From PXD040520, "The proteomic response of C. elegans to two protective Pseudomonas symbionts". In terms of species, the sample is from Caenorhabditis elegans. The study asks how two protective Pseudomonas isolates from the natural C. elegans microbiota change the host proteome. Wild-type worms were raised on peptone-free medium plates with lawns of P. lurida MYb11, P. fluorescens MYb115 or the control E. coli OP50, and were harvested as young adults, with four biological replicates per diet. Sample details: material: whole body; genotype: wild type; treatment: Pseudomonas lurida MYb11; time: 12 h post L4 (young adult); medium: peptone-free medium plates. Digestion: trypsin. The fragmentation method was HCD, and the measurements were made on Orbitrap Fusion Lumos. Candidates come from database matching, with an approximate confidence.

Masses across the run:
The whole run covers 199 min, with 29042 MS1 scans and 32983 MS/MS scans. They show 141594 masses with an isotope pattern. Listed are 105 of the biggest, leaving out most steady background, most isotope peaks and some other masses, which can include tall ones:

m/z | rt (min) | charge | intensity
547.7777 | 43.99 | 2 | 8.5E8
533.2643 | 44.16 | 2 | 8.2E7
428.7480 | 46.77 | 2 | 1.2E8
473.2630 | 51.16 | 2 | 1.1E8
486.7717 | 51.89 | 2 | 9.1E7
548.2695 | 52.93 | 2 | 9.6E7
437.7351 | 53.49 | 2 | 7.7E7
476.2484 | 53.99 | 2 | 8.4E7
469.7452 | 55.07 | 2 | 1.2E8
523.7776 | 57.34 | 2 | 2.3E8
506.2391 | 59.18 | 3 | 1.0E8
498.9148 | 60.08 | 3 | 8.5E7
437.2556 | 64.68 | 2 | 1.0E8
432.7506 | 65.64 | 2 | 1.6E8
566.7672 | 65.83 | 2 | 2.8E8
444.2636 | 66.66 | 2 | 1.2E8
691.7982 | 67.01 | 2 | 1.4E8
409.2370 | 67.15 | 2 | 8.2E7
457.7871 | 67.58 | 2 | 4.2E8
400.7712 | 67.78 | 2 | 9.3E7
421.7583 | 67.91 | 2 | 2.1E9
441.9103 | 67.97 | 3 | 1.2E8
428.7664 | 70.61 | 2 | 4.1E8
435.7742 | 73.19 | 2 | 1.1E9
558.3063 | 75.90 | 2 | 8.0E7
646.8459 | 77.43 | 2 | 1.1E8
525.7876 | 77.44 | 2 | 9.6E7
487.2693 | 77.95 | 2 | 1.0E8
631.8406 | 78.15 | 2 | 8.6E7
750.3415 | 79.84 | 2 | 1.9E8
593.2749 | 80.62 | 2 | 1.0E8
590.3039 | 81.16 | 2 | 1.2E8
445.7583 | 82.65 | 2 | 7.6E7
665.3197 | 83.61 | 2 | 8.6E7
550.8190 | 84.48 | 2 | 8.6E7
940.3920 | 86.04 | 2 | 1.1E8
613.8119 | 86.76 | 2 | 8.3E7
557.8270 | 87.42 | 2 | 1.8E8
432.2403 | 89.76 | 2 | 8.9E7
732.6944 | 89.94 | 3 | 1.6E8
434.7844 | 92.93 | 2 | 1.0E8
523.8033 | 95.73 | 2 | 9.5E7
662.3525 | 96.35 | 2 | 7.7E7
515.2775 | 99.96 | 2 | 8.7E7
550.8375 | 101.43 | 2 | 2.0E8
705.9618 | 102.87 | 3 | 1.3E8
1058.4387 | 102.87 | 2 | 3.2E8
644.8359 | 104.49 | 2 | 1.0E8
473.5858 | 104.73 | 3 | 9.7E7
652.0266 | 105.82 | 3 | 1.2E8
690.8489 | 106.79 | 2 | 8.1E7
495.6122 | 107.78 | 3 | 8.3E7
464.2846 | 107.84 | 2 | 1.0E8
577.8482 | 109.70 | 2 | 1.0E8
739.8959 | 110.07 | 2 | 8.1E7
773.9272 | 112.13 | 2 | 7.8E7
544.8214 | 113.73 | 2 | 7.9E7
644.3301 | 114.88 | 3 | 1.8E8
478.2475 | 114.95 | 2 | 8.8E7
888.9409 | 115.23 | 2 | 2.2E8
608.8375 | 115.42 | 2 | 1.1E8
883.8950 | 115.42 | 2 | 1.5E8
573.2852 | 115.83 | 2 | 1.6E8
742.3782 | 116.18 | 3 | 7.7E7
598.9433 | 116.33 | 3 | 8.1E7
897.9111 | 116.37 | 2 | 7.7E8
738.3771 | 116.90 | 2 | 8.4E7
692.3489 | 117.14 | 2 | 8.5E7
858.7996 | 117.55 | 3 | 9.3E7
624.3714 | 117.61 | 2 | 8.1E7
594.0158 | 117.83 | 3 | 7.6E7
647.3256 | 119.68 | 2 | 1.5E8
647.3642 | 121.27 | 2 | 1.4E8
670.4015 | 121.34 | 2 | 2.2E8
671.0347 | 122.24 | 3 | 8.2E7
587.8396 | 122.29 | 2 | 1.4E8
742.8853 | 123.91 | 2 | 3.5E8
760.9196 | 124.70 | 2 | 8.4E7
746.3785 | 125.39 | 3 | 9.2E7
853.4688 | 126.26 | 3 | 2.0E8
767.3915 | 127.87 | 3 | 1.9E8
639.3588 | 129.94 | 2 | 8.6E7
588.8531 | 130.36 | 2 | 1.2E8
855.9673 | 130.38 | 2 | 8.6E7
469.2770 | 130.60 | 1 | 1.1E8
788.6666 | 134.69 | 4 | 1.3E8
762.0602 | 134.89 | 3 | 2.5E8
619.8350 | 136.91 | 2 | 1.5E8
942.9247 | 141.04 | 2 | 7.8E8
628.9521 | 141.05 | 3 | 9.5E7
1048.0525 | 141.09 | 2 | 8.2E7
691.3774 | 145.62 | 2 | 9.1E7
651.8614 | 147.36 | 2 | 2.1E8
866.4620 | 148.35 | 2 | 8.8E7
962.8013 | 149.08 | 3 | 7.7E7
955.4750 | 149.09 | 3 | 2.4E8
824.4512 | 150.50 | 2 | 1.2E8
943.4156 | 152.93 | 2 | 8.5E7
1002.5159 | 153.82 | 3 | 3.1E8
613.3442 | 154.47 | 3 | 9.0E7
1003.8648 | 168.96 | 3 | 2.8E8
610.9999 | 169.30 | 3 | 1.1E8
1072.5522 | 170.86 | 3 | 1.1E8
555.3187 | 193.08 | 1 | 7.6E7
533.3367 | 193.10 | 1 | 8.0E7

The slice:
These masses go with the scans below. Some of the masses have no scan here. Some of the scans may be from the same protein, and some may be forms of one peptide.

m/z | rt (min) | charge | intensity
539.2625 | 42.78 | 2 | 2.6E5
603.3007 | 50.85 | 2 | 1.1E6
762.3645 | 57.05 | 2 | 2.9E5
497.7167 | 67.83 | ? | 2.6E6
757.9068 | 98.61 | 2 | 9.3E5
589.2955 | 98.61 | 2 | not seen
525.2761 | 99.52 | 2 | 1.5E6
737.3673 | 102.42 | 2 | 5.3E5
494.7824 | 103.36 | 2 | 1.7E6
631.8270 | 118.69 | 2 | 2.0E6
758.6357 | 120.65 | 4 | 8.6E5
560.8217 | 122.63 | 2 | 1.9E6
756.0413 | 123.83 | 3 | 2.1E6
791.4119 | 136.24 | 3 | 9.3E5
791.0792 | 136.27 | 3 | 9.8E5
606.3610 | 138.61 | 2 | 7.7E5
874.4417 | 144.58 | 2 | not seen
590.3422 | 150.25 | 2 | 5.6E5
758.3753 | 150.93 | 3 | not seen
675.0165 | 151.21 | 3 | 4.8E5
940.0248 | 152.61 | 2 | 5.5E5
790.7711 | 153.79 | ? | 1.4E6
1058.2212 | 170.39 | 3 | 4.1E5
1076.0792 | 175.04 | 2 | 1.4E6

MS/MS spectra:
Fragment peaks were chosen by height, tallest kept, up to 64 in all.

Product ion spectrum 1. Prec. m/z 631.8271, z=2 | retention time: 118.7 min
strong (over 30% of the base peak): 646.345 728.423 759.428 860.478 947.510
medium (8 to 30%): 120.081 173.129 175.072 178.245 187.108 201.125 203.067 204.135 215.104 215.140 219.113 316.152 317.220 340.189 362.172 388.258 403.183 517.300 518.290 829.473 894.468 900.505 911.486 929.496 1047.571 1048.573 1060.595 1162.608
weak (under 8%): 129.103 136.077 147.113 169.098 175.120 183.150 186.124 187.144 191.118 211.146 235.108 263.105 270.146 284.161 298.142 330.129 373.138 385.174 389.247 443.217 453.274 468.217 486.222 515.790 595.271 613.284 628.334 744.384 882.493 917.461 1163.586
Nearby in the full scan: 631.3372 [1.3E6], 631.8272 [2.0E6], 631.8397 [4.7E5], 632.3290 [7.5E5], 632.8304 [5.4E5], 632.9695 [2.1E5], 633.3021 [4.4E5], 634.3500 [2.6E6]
Assignment: SDISTLEEALGK (99%)
From: Phenylalanine-4-hydroxylase (pah-1, P90925)
Identified fragments:
y1-H2O: 129.103
y1: 147.113
internal-IS-CO: 173.129
a2: 175.072
y2-H2O: 186.124
y2-NH3: 187.108
internal-TL-CO: 187.144
internal-IS: 201.125
b2: 203.067
y2: 204.135
internal-TL: 215.140
b3-H2O: 298.142
b3: 316.152
y3: 317.220
internal-EEA: 330.129
b4-H2O: 385.174
y4: 388.258
b4: 403.183
internal-LEEA: 443.217
b5-H2O: 486.222
y5: 517.300
y6-H2O: 628.334
y6: 646.345
y7: 759.428
y8: 860.478
y9-H2O: 929.496
y9: 947.510
y10: 1060.595
Probably co-isolated: VDFATPLEIEK, 2+, precursor 631.34. Ions: b2 215.104, b3 362.172, y6 728.423, y7 829.473, y8 900.505, y9 1047.571, y10 1162.608

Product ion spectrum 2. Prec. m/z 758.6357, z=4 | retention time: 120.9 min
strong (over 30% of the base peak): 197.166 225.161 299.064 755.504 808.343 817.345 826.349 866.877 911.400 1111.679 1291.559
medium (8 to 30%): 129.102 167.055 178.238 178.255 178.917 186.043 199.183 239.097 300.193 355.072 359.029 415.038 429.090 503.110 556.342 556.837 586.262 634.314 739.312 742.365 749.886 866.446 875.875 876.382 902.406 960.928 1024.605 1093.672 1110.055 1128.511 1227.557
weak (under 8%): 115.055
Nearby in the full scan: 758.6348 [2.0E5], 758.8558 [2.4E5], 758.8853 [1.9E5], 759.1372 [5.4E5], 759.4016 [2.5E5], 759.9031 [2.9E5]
Assignment: SEDSTHGPSVDHLDSSVAVPTSAPVSVILK (60%)
From: Uncharacterized protein F07F6.4 (F07F6.4, Q09531), if the peptide is right
Identified fragments:
y1-H2O: 129.102
internal-SVI: 300.193
y11 2+: 556.342
b14 2+: 739.312
y7: 755.504
b16-H2O 2+: 817.345
b16 2+: 826.349
b17-H2O 2+: 866.877
b17 2+: 875.875
b17 2+ M+1: 876.382
b18-H2O 2+: 902.406
b18 2+: 911.400
b19 2+: 960.928
y11-H2O: 1093.672
y11: 1111.679

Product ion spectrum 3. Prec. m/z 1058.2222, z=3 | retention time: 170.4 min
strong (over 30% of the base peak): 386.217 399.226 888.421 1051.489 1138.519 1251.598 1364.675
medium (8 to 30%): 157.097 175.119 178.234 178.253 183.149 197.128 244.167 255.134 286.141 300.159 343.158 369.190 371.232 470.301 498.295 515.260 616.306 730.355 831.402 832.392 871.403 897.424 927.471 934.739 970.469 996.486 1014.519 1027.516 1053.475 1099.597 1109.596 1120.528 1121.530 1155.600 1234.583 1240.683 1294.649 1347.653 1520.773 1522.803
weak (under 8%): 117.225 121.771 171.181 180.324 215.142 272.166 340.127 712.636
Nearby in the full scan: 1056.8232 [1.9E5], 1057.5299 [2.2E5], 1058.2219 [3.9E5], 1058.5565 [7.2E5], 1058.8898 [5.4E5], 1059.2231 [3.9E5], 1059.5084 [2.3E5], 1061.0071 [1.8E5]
Assignment: VGEIVGSDGLSLLINNAGVLLSYGTNTEPNR (99%)
From: C-factor (sdz-8, P90780)
Identified fragments:
b2: 157.097
y1: 175.119
b3: 286.141
internal-GEI: 300.159
y3-NH3: 369.190
a4: 371.232
y3: 386.217
b4: 399.226
a5: 470.301
b5: 498.295
y4: 515.260
y5: 616.306
y6: 730.355
y7: 831.402
y8-NH3: 871.403
y8: 888.421
b10: 927.471
b11: 1014.519
y9: 1051.489
b12-H2O: 1109.596
y10: 1138.519
y11-NH3: 1234.583
b13: 1240.683
y11: 1251.598
y12-NH3: 1347.653
y12: 1364.675
y14: 1520.773

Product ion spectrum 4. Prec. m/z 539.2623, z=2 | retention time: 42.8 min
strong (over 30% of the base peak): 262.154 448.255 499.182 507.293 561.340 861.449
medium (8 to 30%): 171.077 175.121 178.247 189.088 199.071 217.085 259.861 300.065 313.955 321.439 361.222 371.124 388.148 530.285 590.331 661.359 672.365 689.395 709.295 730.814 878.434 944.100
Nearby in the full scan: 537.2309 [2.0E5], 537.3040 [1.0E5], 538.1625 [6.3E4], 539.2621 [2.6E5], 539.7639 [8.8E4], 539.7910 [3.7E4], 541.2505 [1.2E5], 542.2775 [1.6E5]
Assignment: ESGDQLSVSR (99%)
From: C-factor (sdz-8, P90780)
Identified fragments:
y1: 175.121
a2: 189.088
b2-H2O: 199.071
b2: 217.085
y2: 262.154
y3: 361.222
b4-H2O: 371.124
internal-SGDQ: 388.148
y4: 448.255
b5-H2O: 499.182
y5: 561.340
y6: 689.395
y8: 861.449

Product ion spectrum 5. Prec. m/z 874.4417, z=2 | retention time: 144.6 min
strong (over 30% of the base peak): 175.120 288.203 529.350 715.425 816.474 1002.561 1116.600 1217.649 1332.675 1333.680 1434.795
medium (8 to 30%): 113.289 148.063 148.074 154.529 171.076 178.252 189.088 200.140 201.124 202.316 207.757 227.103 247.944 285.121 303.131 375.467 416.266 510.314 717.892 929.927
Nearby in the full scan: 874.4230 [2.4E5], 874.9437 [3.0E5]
Assignment: STNLDTNWTWLQLR (99%)
From: Uncharacterized protein F07F6.4 (F07F6.4, Q09531)
Identified fragments:
b2-H2O: 171.076
y1: 175.120
b2: 189.088
b3-H2O: 285.121
y2: 288.203
b3: 303.131
y3: 416.266
y4: 529.350
y5: 715.425
y6: 816.474
y7: 1002.561
y8: 1116.600
y9: 1217.649
y10: 1332.675

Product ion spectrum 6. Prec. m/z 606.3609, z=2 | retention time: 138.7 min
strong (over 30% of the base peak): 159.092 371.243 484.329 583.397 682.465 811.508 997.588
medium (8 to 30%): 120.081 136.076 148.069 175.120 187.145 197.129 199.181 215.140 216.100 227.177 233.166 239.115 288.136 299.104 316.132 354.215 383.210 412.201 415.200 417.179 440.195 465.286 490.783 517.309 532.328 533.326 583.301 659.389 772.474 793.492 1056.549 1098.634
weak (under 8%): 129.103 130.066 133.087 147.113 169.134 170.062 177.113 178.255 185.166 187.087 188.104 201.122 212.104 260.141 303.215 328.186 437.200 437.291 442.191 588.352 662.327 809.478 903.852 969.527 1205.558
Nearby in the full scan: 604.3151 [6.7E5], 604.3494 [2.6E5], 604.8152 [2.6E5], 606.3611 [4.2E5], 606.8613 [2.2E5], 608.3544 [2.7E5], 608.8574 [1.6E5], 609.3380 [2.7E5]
Assignment: LTWEVVIPVR (99%)
From: Ubiquitin carboxyl-terminal hydrolase (usp-4, V6CJY2)
Identified fragments:
imm W: 159.092
y1: 175.120
a2: 187.145
b2-H2O: 197.129
b2: 215.140
internal-TW-CO: 260.141
internal-TW: 288.136
internal-WE: 316.132
internal-EVV: 328.186
y3-NH3: 354.215
y3: 371.243
b3-H2O: 383.210
internal-WEV: 415.200
internal-TWE: 417.179
y4: 484.329
y8-NH3 2+: 490.783
y5: 583.397
y6: 682.465
y7-H2O: 793.492
y7: 811.508
y8: 997.588
y9: 1098.634

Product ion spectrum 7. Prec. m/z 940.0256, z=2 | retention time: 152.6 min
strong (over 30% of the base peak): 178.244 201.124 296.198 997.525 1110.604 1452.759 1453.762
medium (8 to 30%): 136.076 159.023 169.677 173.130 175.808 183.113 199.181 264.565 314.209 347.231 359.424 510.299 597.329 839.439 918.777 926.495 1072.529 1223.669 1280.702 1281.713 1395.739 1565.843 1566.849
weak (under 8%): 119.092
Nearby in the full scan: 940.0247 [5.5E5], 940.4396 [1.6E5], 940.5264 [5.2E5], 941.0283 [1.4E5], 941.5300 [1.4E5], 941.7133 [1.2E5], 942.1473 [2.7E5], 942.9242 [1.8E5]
Assignment: VTIIGN(+0.98)GLLASELSYSIK (95%)
From: Pyr_redox_2 domain-containing protein (wah-1, Q9U229)
Identified fragments:
imm Y: 136.076
a2: 173.130
b2-H2O: 183.113
b2: 201.124
b3-H2O: 296.198
b3: 314.209
y3: 347.231
y4: 510.299
y5: 597.329
y7: 839.439
y8: 926.495
y9: 997.525
y10: 1110.604
y11: 1223.669
y12: 1280.702
y13: 1395.739
y14: 1452.759
y14 M+1: 1453.762
y15: 1565.843

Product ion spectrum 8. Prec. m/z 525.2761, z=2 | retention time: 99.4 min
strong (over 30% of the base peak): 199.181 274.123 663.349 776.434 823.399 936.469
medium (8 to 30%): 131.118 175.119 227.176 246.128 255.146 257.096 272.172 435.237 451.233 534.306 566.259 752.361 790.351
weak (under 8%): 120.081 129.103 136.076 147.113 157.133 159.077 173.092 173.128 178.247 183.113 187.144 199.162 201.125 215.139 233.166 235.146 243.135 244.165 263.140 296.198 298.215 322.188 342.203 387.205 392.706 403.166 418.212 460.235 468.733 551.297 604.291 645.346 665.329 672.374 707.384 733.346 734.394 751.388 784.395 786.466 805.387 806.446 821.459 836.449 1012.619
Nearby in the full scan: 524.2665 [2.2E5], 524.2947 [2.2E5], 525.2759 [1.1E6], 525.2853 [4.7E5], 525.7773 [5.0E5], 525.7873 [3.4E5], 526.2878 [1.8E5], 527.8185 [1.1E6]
Assignment: LC(+57.02)IEVYPR (99%)
From: Ubiquitin carboxyl-terminal hydrolase (usp-4, V6CJY2)
Identified fragments:
imm Y: 136.076
y1: 175.119
internal-IE-CO: 215.139
internal-VY-CO: 235.146
internal-IE: 243.135
a2: 246.128
y2-NH3: 255.146
internal-VY: 263.140
y2: 272.172
b2: 274.123
internal-IEV: 342.203
b3: 387.205
internal-C(+57.02)IE: 403.166
y3-NH3: 418.212
y3: 435.237
y7 2+: 468.733
y4: 534.306
y5: 663.349
y6: 776.434
y7: 936.469
Probably co-isolated: LIASVDEFR, 2+, precursor 525.28. Ions: b2 227.176, b3 298.215, y2 322.188, y3 451.233, y4 566.259, y5 665.329, y6 752.361, y7 823.399

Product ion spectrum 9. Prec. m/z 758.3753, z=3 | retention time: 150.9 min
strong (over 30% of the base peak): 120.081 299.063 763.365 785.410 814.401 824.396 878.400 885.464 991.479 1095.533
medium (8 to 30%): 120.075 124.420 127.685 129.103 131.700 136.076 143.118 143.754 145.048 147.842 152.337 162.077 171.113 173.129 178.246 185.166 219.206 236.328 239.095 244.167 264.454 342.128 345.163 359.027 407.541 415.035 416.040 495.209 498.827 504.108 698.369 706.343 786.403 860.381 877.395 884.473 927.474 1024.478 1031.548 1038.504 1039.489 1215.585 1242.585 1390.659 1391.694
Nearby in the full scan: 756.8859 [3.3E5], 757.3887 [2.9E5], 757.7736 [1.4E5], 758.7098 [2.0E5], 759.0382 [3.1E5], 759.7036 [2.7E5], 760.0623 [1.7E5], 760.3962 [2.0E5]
Assignment: RDIFYEVDGFFVSPEDLPK (90%)
From: Pyr_redox_2 domain-containing protein (wah-1, Q9U229)
Identified fragments:
imm F: 120.081
y1-H2O: 129.103
imm Y: 136.076
y2: 244.167
y6: 698.369
y18 3+: 706.343
y7: 785.410
b6: 824.396
y8: 884.473
y9: 1031.548
b8: 1038.504
b9: 1095.533
b10: 1242.585

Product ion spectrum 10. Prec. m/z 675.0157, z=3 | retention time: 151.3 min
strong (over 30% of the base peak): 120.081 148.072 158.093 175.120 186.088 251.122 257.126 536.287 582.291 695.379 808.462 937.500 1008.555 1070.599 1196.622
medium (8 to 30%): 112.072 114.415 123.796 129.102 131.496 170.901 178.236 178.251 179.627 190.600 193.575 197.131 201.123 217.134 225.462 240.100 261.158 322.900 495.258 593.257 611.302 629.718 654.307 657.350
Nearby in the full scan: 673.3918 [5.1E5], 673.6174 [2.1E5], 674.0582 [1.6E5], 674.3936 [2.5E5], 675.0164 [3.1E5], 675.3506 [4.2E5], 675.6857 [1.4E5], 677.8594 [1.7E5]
Assignment: NAALTVEQSTAELISSFNK (99%)
From: C-factor (sdz-8, P90780)
Identified fragments:
imm F: 120.081
y1-H2O: 129.102
a2: 158.093
b2: 186.088
internal-TV: 201.123
b3-NH3: 240.100
b3: 257.126
y2: 261.158
y4: 495.258
y5: 582.291
y6: 695.379
y7: 808.462
y8: 937.500
y9: 1008.555
y11: 1196.622

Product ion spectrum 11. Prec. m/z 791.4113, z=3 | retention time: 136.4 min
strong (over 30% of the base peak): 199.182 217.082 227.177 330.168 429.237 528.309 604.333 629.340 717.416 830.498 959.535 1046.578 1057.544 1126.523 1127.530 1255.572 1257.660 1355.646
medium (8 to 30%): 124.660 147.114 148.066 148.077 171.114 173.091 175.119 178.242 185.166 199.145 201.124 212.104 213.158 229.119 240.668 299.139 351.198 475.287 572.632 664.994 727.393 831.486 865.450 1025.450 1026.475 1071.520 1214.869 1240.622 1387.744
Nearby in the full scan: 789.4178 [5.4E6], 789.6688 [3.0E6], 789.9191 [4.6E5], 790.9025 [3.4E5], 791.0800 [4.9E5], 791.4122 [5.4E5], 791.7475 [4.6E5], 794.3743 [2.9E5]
Assignment: TDLVVVATGEEPNSEIIEASGLK picked at isotope +1 (99%)
From: Pyr_redox_2 domain-containing protein (wah-1, Q9U229)
Identified fragments:
y1: 147.114
internal-VA: 171.114
internal-AT: 173.091
internal-VV: 199.145
internal-II-CO: 199.182
internal-DL-CO: 201.124
internal-PN: 212.104
b2: 217.082
internal-II: 227.177
internal-DL: 229.119
internal-PNS: 299.139
b3: 330.168
b4: 429.237
y5: 475.287
b5: 528.309
y6: 604.333
y12 2+: 629.340
y7: 717.416
y8: 830.498
y9: 959.535
y10: 1046.578
y12: 1257.660

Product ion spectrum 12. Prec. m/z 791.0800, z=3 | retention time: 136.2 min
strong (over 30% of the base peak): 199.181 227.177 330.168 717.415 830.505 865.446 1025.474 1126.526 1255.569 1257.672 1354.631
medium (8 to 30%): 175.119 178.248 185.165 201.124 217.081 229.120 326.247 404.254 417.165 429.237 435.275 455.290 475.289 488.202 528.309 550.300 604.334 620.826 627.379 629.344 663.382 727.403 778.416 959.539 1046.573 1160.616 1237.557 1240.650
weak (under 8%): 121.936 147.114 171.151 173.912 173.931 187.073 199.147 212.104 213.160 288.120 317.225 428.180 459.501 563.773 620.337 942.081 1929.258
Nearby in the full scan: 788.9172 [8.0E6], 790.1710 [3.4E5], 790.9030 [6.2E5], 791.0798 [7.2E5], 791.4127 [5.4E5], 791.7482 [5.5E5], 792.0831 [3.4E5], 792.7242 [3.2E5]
Assignment: TDLVVVATGEEPNSEIIEASGLK (99%)
From: Pyr_redox_2 domain-containing protein (wah-1, Q9U229)
Identified fragments:
y1: 147.114
b2: 217.081
internal-TGE: 288.120
y3: 317.225
b3: 330.168
y4: 404.254
internal-TGEE: 417.165
internal-EPNS: 428.180
b4: 429.237
y5: 475.289
b5: 528.309
y6: 604.334
y12-H2O 2+: 620.337
y12-NH3 2+: 620.826
b6: 627.379
y12 2+: 629.344
y7: 717.415
y8: 830.505
y9: 959.539
y10: 1046.573
y11: 1160.616
y12-NH3: 1240.650
y12: 1257.672

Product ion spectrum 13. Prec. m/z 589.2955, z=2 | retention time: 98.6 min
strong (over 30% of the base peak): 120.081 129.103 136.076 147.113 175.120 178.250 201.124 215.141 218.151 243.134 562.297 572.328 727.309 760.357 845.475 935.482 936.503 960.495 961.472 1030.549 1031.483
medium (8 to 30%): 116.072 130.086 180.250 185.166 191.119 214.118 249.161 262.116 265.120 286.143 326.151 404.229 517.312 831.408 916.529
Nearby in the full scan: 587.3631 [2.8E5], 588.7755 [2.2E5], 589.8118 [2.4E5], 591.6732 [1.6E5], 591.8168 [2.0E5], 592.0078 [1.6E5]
Assignment: no confident match

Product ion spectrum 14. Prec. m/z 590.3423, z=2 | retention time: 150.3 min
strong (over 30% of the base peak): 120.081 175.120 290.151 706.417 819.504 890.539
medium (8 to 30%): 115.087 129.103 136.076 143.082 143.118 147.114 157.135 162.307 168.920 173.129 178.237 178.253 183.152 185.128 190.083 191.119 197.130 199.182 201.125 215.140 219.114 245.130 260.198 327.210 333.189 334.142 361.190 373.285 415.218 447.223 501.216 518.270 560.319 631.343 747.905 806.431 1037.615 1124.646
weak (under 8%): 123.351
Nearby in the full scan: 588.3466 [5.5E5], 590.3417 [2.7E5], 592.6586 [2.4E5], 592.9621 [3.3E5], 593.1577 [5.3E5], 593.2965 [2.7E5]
Assignment: AAFALDAFLLK (99%)
From: Chitin synthase (gpaa-1, Q95X60)
Identified fragments:
a2: 115.087
imm F: 120.081
y1-H2O: 129.103
b2: 143.082
y1: 147.114
internal-AL-CO: 157.135
internal-AL: 185.128
internal-AF-CO: 191.119
internal-AF: 219.114
y2: 260.198
b3: 290.151
internal-DAF: 334.142
b4: 361.190
y3: 373.285
y6: 706.417
y7: 819.504
y8: 890.539
y9: 1037.615

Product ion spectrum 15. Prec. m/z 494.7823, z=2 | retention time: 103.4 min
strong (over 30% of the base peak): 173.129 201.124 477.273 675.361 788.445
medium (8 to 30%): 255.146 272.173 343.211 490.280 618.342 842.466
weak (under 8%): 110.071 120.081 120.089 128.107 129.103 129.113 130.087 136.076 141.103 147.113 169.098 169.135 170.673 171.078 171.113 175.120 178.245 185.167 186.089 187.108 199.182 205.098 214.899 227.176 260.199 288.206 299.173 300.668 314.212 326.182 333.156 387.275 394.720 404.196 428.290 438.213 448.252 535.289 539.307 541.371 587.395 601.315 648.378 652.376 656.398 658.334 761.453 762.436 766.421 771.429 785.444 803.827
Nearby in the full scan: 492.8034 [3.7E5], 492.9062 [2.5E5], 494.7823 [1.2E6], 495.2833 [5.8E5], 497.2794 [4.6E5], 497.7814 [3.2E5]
Assignment: SIIGQFAPR (99%)
From: Ubiquitin carboxyl-terminal hydrolase (usp-4, V6CJY2)
Identified fragments:
imm F: 120.081
imm R: 129.113
internal-AP-CO: 141.103
internal-AP: 169.098
internal-IG: 171.113
a2: 173.129
y1: 175.120
internal-GQ: 186.089
internal-II-CO: 199.182
b2: 201.124
internal-II: 227.176
y2-NH3: 255.146
y2: 272.173
internal-IGQ: 299.173
b3: 314.212
y3-NH3: 326.182
internal-GQF: 333.156
y3: 343.211
internal-GQFA: 404.196
y4: 490.280
y5-NH3: 601.315
y5: 618.342
y6-NH3: 658.334
y6: 675.361
y7: 788.445

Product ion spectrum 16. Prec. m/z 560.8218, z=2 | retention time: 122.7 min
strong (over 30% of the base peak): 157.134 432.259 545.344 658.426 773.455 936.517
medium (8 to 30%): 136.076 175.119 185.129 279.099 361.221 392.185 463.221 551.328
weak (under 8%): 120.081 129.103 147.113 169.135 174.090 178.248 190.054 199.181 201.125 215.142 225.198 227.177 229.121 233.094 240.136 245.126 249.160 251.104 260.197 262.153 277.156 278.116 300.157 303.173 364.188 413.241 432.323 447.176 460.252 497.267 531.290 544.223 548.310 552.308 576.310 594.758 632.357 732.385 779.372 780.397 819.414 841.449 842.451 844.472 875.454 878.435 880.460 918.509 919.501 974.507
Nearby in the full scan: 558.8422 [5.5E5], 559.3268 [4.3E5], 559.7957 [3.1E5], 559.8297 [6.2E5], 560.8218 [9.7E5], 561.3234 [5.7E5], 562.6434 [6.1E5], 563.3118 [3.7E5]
Assignment: AIYDLIAVSR (99%)
From: Ubiquitin carboxyl-terminal hydrolase (usp-4, V6CJY2)
Identified fragments:
imm Y: 136.076
a2: 157.134
y1: 175.119
b2: 185.129
internal-LI-CO: 199.181
internal-DL-CO: 201.125
internal-LI: 227.177
internal-DL: 229.121
y2-NH3: 245.126
internal-IY-CO: 249.160
internal-YD-CO: 251.104
y2: 262.153
internal-IY: 277.156
internal-YD: 279.099
y3: 361.221
internal-IYD: 392.185
internal-DLIA: 413.241
y4: 432.259
y8-NH3 2+: 460.252
b4: 463.221
y5: 545.344
a5: 548.310
precursor-NH3 2+: 552.308
b5: 576.310
y6: 658.426
y7: 773.455
y8-H2O: 918.509
y8-NH3: 919.501
y8: 936.517

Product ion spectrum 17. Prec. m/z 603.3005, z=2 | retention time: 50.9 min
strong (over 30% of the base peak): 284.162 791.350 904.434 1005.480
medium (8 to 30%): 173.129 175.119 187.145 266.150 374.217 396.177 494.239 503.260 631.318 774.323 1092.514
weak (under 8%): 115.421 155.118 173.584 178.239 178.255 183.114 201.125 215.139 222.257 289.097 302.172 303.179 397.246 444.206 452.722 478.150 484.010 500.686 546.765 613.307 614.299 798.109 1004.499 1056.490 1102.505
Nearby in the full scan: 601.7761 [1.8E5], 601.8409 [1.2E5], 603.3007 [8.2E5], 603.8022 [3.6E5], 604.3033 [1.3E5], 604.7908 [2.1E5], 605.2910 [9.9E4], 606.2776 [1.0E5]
Assignment: LSTLC(+57.02)QEAQR (99%)
From: Uncharacterized protein F07F6.4 (F07F6.4, Q09531)
Identified fragments:
a2: 173.129
y1: 175.119
b2-H2O: 183.114
internal-TL-CO: 187.145
b2: 201.125
internal-TL: 215.139
b3-H2O: 284.162
internal-C(+57.02)Q: 289.097
b3: 302.172
y2: 303.179
y3: 374.217
y6 2+: 396.177
b4-H2O: 397.246
y7-NH3 2+: 444.206
y7 2+: 452.722
y8-H2O 2+: 494.239
y4: 503.260
y9 2+: 546.765
y5-H2O: 613.307
y5-NH3: 614.299
y5: 631.318
y6-NH3: 774.323
y6: 791.350
y7: 904.434
y8: 1005.480
y9: 1092.514

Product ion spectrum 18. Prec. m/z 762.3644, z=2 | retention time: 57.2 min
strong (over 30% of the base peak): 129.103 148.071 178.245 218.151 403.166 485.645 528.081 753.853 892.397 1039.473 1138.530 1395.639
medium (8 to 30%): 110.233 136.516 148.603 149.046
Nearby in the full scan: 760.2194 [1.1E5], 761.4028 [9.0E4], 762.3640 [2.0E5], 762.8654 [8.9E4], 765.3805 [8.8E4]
Assignment: KEQVFEEASEEAK (90%)
From: Pyr_redox_2 domain-containing protein (wah-1, Q9U229)
Identified fragments:
y1-H2O: 129.103
y2: 218.151
precursor-NH3 2+: 753.853
y8: 892.397
y9: 1039.473
y10: 1138.530
y12: 1395.639

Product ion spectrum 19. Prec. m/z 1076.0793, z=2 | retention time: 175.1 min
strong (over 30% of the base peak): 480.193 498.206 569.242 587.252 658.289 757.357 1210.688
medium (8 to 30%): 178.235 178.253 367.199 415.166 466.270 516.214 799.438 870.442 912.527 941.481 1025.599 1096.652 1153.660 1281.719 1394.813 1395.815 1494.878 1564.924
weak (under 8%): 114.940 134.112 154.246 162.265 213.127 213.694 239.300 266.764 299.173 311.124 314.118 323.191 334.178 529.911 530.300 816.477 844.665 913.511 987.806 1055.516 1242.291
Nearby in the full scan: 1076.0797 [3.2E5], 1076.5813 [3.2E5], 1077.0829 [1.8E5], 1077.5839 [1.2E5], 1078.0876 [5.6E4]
Assignment: C(+39.99)VATTAAVLAGGALIGYLVGYK (70%)
From: Kinesin like protein (klp-17, Q9NL51), if the peptide is right
Identified fragments:
internal-LAGG: 299.173
b3: 314.118
internal-IGY: 334.178
y3: 367.199
b4: 415.166
y4: 466.270
b5-H2O: 498.206
b5: 516.214
b6-H2O: 569.242
b6: 587.252
b7: 658.289
b8: 757.357
y7: 799.438
b9: 870.442
y8: 912.527
b10: 941.481
y9: 1025.599
b12: 1055.516
y10: 1096.652
y11: 1153.660
y12: 1210.688
y13: 1281.719
y14: 1394.813
y14 M+1: 1395.815
y16: 1564.924

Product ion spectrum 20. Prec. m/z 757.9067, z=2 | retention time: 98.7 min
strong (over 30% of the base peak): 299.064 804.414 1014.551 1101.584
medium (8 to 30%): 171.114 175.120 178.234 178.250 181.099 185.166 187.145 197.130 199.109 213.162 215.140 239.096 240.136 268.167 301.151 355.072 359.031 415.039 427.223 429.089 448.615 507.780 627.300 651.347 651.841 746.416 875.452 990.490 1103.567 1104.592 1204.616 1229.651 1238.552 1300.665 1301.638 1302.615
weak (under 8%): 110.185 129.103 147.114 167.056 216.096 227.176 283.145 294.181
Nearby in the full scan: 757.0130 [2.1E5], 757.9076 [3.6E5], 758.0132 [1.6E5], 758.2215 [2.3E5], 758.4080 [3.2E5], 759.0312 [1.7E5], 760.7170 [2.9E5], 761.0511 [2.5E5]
Assignment: LTAGASPISDVDLQK (90%)
From: Uncharacterized protein F07F6.4 (F07F6.4, Q09531)
Identified fragments:
y1-H2O: 129.103
y1: 147.114
a2: 187.145
b2-H2O: 197.130
b2: 215.140
b3-H2O: 268.167
internal-TAGA: 301.151
y9 2+: 507.780
internal-PISDVD: 627.300
y7: 804.414
y9: 1014.551
y10: 1101.584
y12: 1229.651

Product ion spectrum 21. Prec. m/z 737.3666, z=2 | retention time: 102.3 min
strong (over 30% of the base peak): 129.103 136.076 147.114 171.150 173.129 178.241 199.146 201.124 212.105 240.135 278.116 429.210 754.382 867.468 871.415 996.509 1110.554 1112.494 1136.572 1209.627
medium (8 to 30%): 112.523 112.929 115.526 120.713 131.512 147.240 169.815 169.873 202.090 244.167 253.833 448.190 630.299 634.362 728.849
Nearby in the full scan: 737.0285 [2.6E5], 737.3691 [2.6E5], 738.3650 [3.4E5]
Assignment: TVYNELTVM(+15.99)YPK (99%)
From: Phenylalanine-4-hydroxylase (pah-1, P90925)
Identified fragments:
y1-H2O: 129.103
imm Y: 136.076
y1: 147.114
a2: 173.129
b2: 201.124
y2: 244.167
y6: 754.382
y7: 867.468
y8: 996.509
y9: 1110.554
y10-CH4SO: 1209.627

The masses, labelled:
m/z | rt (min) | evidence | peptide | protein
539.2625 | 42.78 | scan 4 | ESGDQLSVSR | sdz-8
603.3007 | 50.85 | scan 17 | LSTLC(+57.02)QEAQR | F07F6.4
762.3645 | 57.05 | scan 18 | KEQVFEEASEEAK | wah-1
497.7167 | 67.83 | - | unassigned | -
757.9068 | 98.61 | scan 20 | LTAGASPISDVDLQK | F07F6.4
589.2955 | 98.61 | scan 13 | unassigned | -
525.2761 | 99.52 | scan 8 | LC(+57.02)IEVYPR | usp-4
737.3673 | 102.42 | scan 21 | TVYNELTVM(+15.99)YPK | pah-1
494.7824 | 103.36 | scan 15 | SIIGQFAPR | usp-4
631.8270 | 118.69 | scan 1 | SDISTLEEALGK | pah-1
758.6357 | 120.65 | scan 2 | SEDSTHGPSVDHLDSSVAVPTSAPVSVILK (uncertain) | F07F6.4, if the peptide is right
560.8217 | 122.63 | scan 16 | AIYDLIAVSR | usp-4
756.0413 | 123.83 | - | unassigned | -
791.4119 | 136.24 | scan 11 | TDLVVVATGEEPNSEIIEASGLK picked at isotope +1 | wah-1
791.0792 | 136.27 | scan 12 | TDLVVVATGEEPNSEIIEASGLK | wah-1
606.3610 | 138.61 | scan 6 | LTWEVVIPVR | usp-4
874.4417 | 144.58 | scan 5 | STNLDTNWTWLQLR | F07F6.4
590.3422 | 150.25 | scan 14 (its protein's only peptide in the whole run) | AAFALDAFLLK | gpaa-1 (rests on one peptide)
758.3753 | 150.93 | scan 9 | RDIFYEVDGFFVSPEDLPK | wah-1
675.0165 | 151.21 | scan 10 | NAALTVEQSTAELISSFNK | sdz-8
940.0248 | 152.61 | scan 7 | VTIIGN(+0.98)GLLASELSYSIK | wah-1
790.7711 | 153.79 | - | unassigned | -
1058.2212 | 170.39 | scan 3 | VGEIVGSDGLSLLINNAGVLLSYGTNTEPNR | sdz-8
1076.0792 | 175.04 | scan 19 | C(+39.99)VATTAAVLAGGALIGYLVGYK (uncertain) | klp-17, if the peptide is right

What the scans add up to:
- Scans 1 and 21: 2 peptides of Phenylalanine-4-hydroxylase (pah-1, P90925). These scans cover residues 189-200 and 439-450 of its 457 residues.
- Scans 3, 4 and 10: 3 peptides of C-factor (sdz-8, P90780). These scans cover residues 73-103, 135-144 and 213-231 of its 250 residues.
- Scans 5, 17 and 20: 3 peptides of Uncharacterized protein F07F6.4 (F07F6.4, Q09531). These scans cover residues 67-80, 120-129 and 418-432 of its 529 residues. Scan 2 may belong here too.
- Scans 6, 8, 15 and 16: 4 peptides of Ubiquitin carboxyl-terminal hydrolase (usp-4, V6CJY2). These scans cover residues 138-145, 430-438, 840-849 and 865-874 of its 980 residues.
- Scans 7, 9, 11, 12 and 18: 4 peptides of Pyr_redox_2 domain-containing protein (wah-1, Q9U229). These scans cover residues 309-327, 374-386, 413-430 and 500-522 of its 700 residues.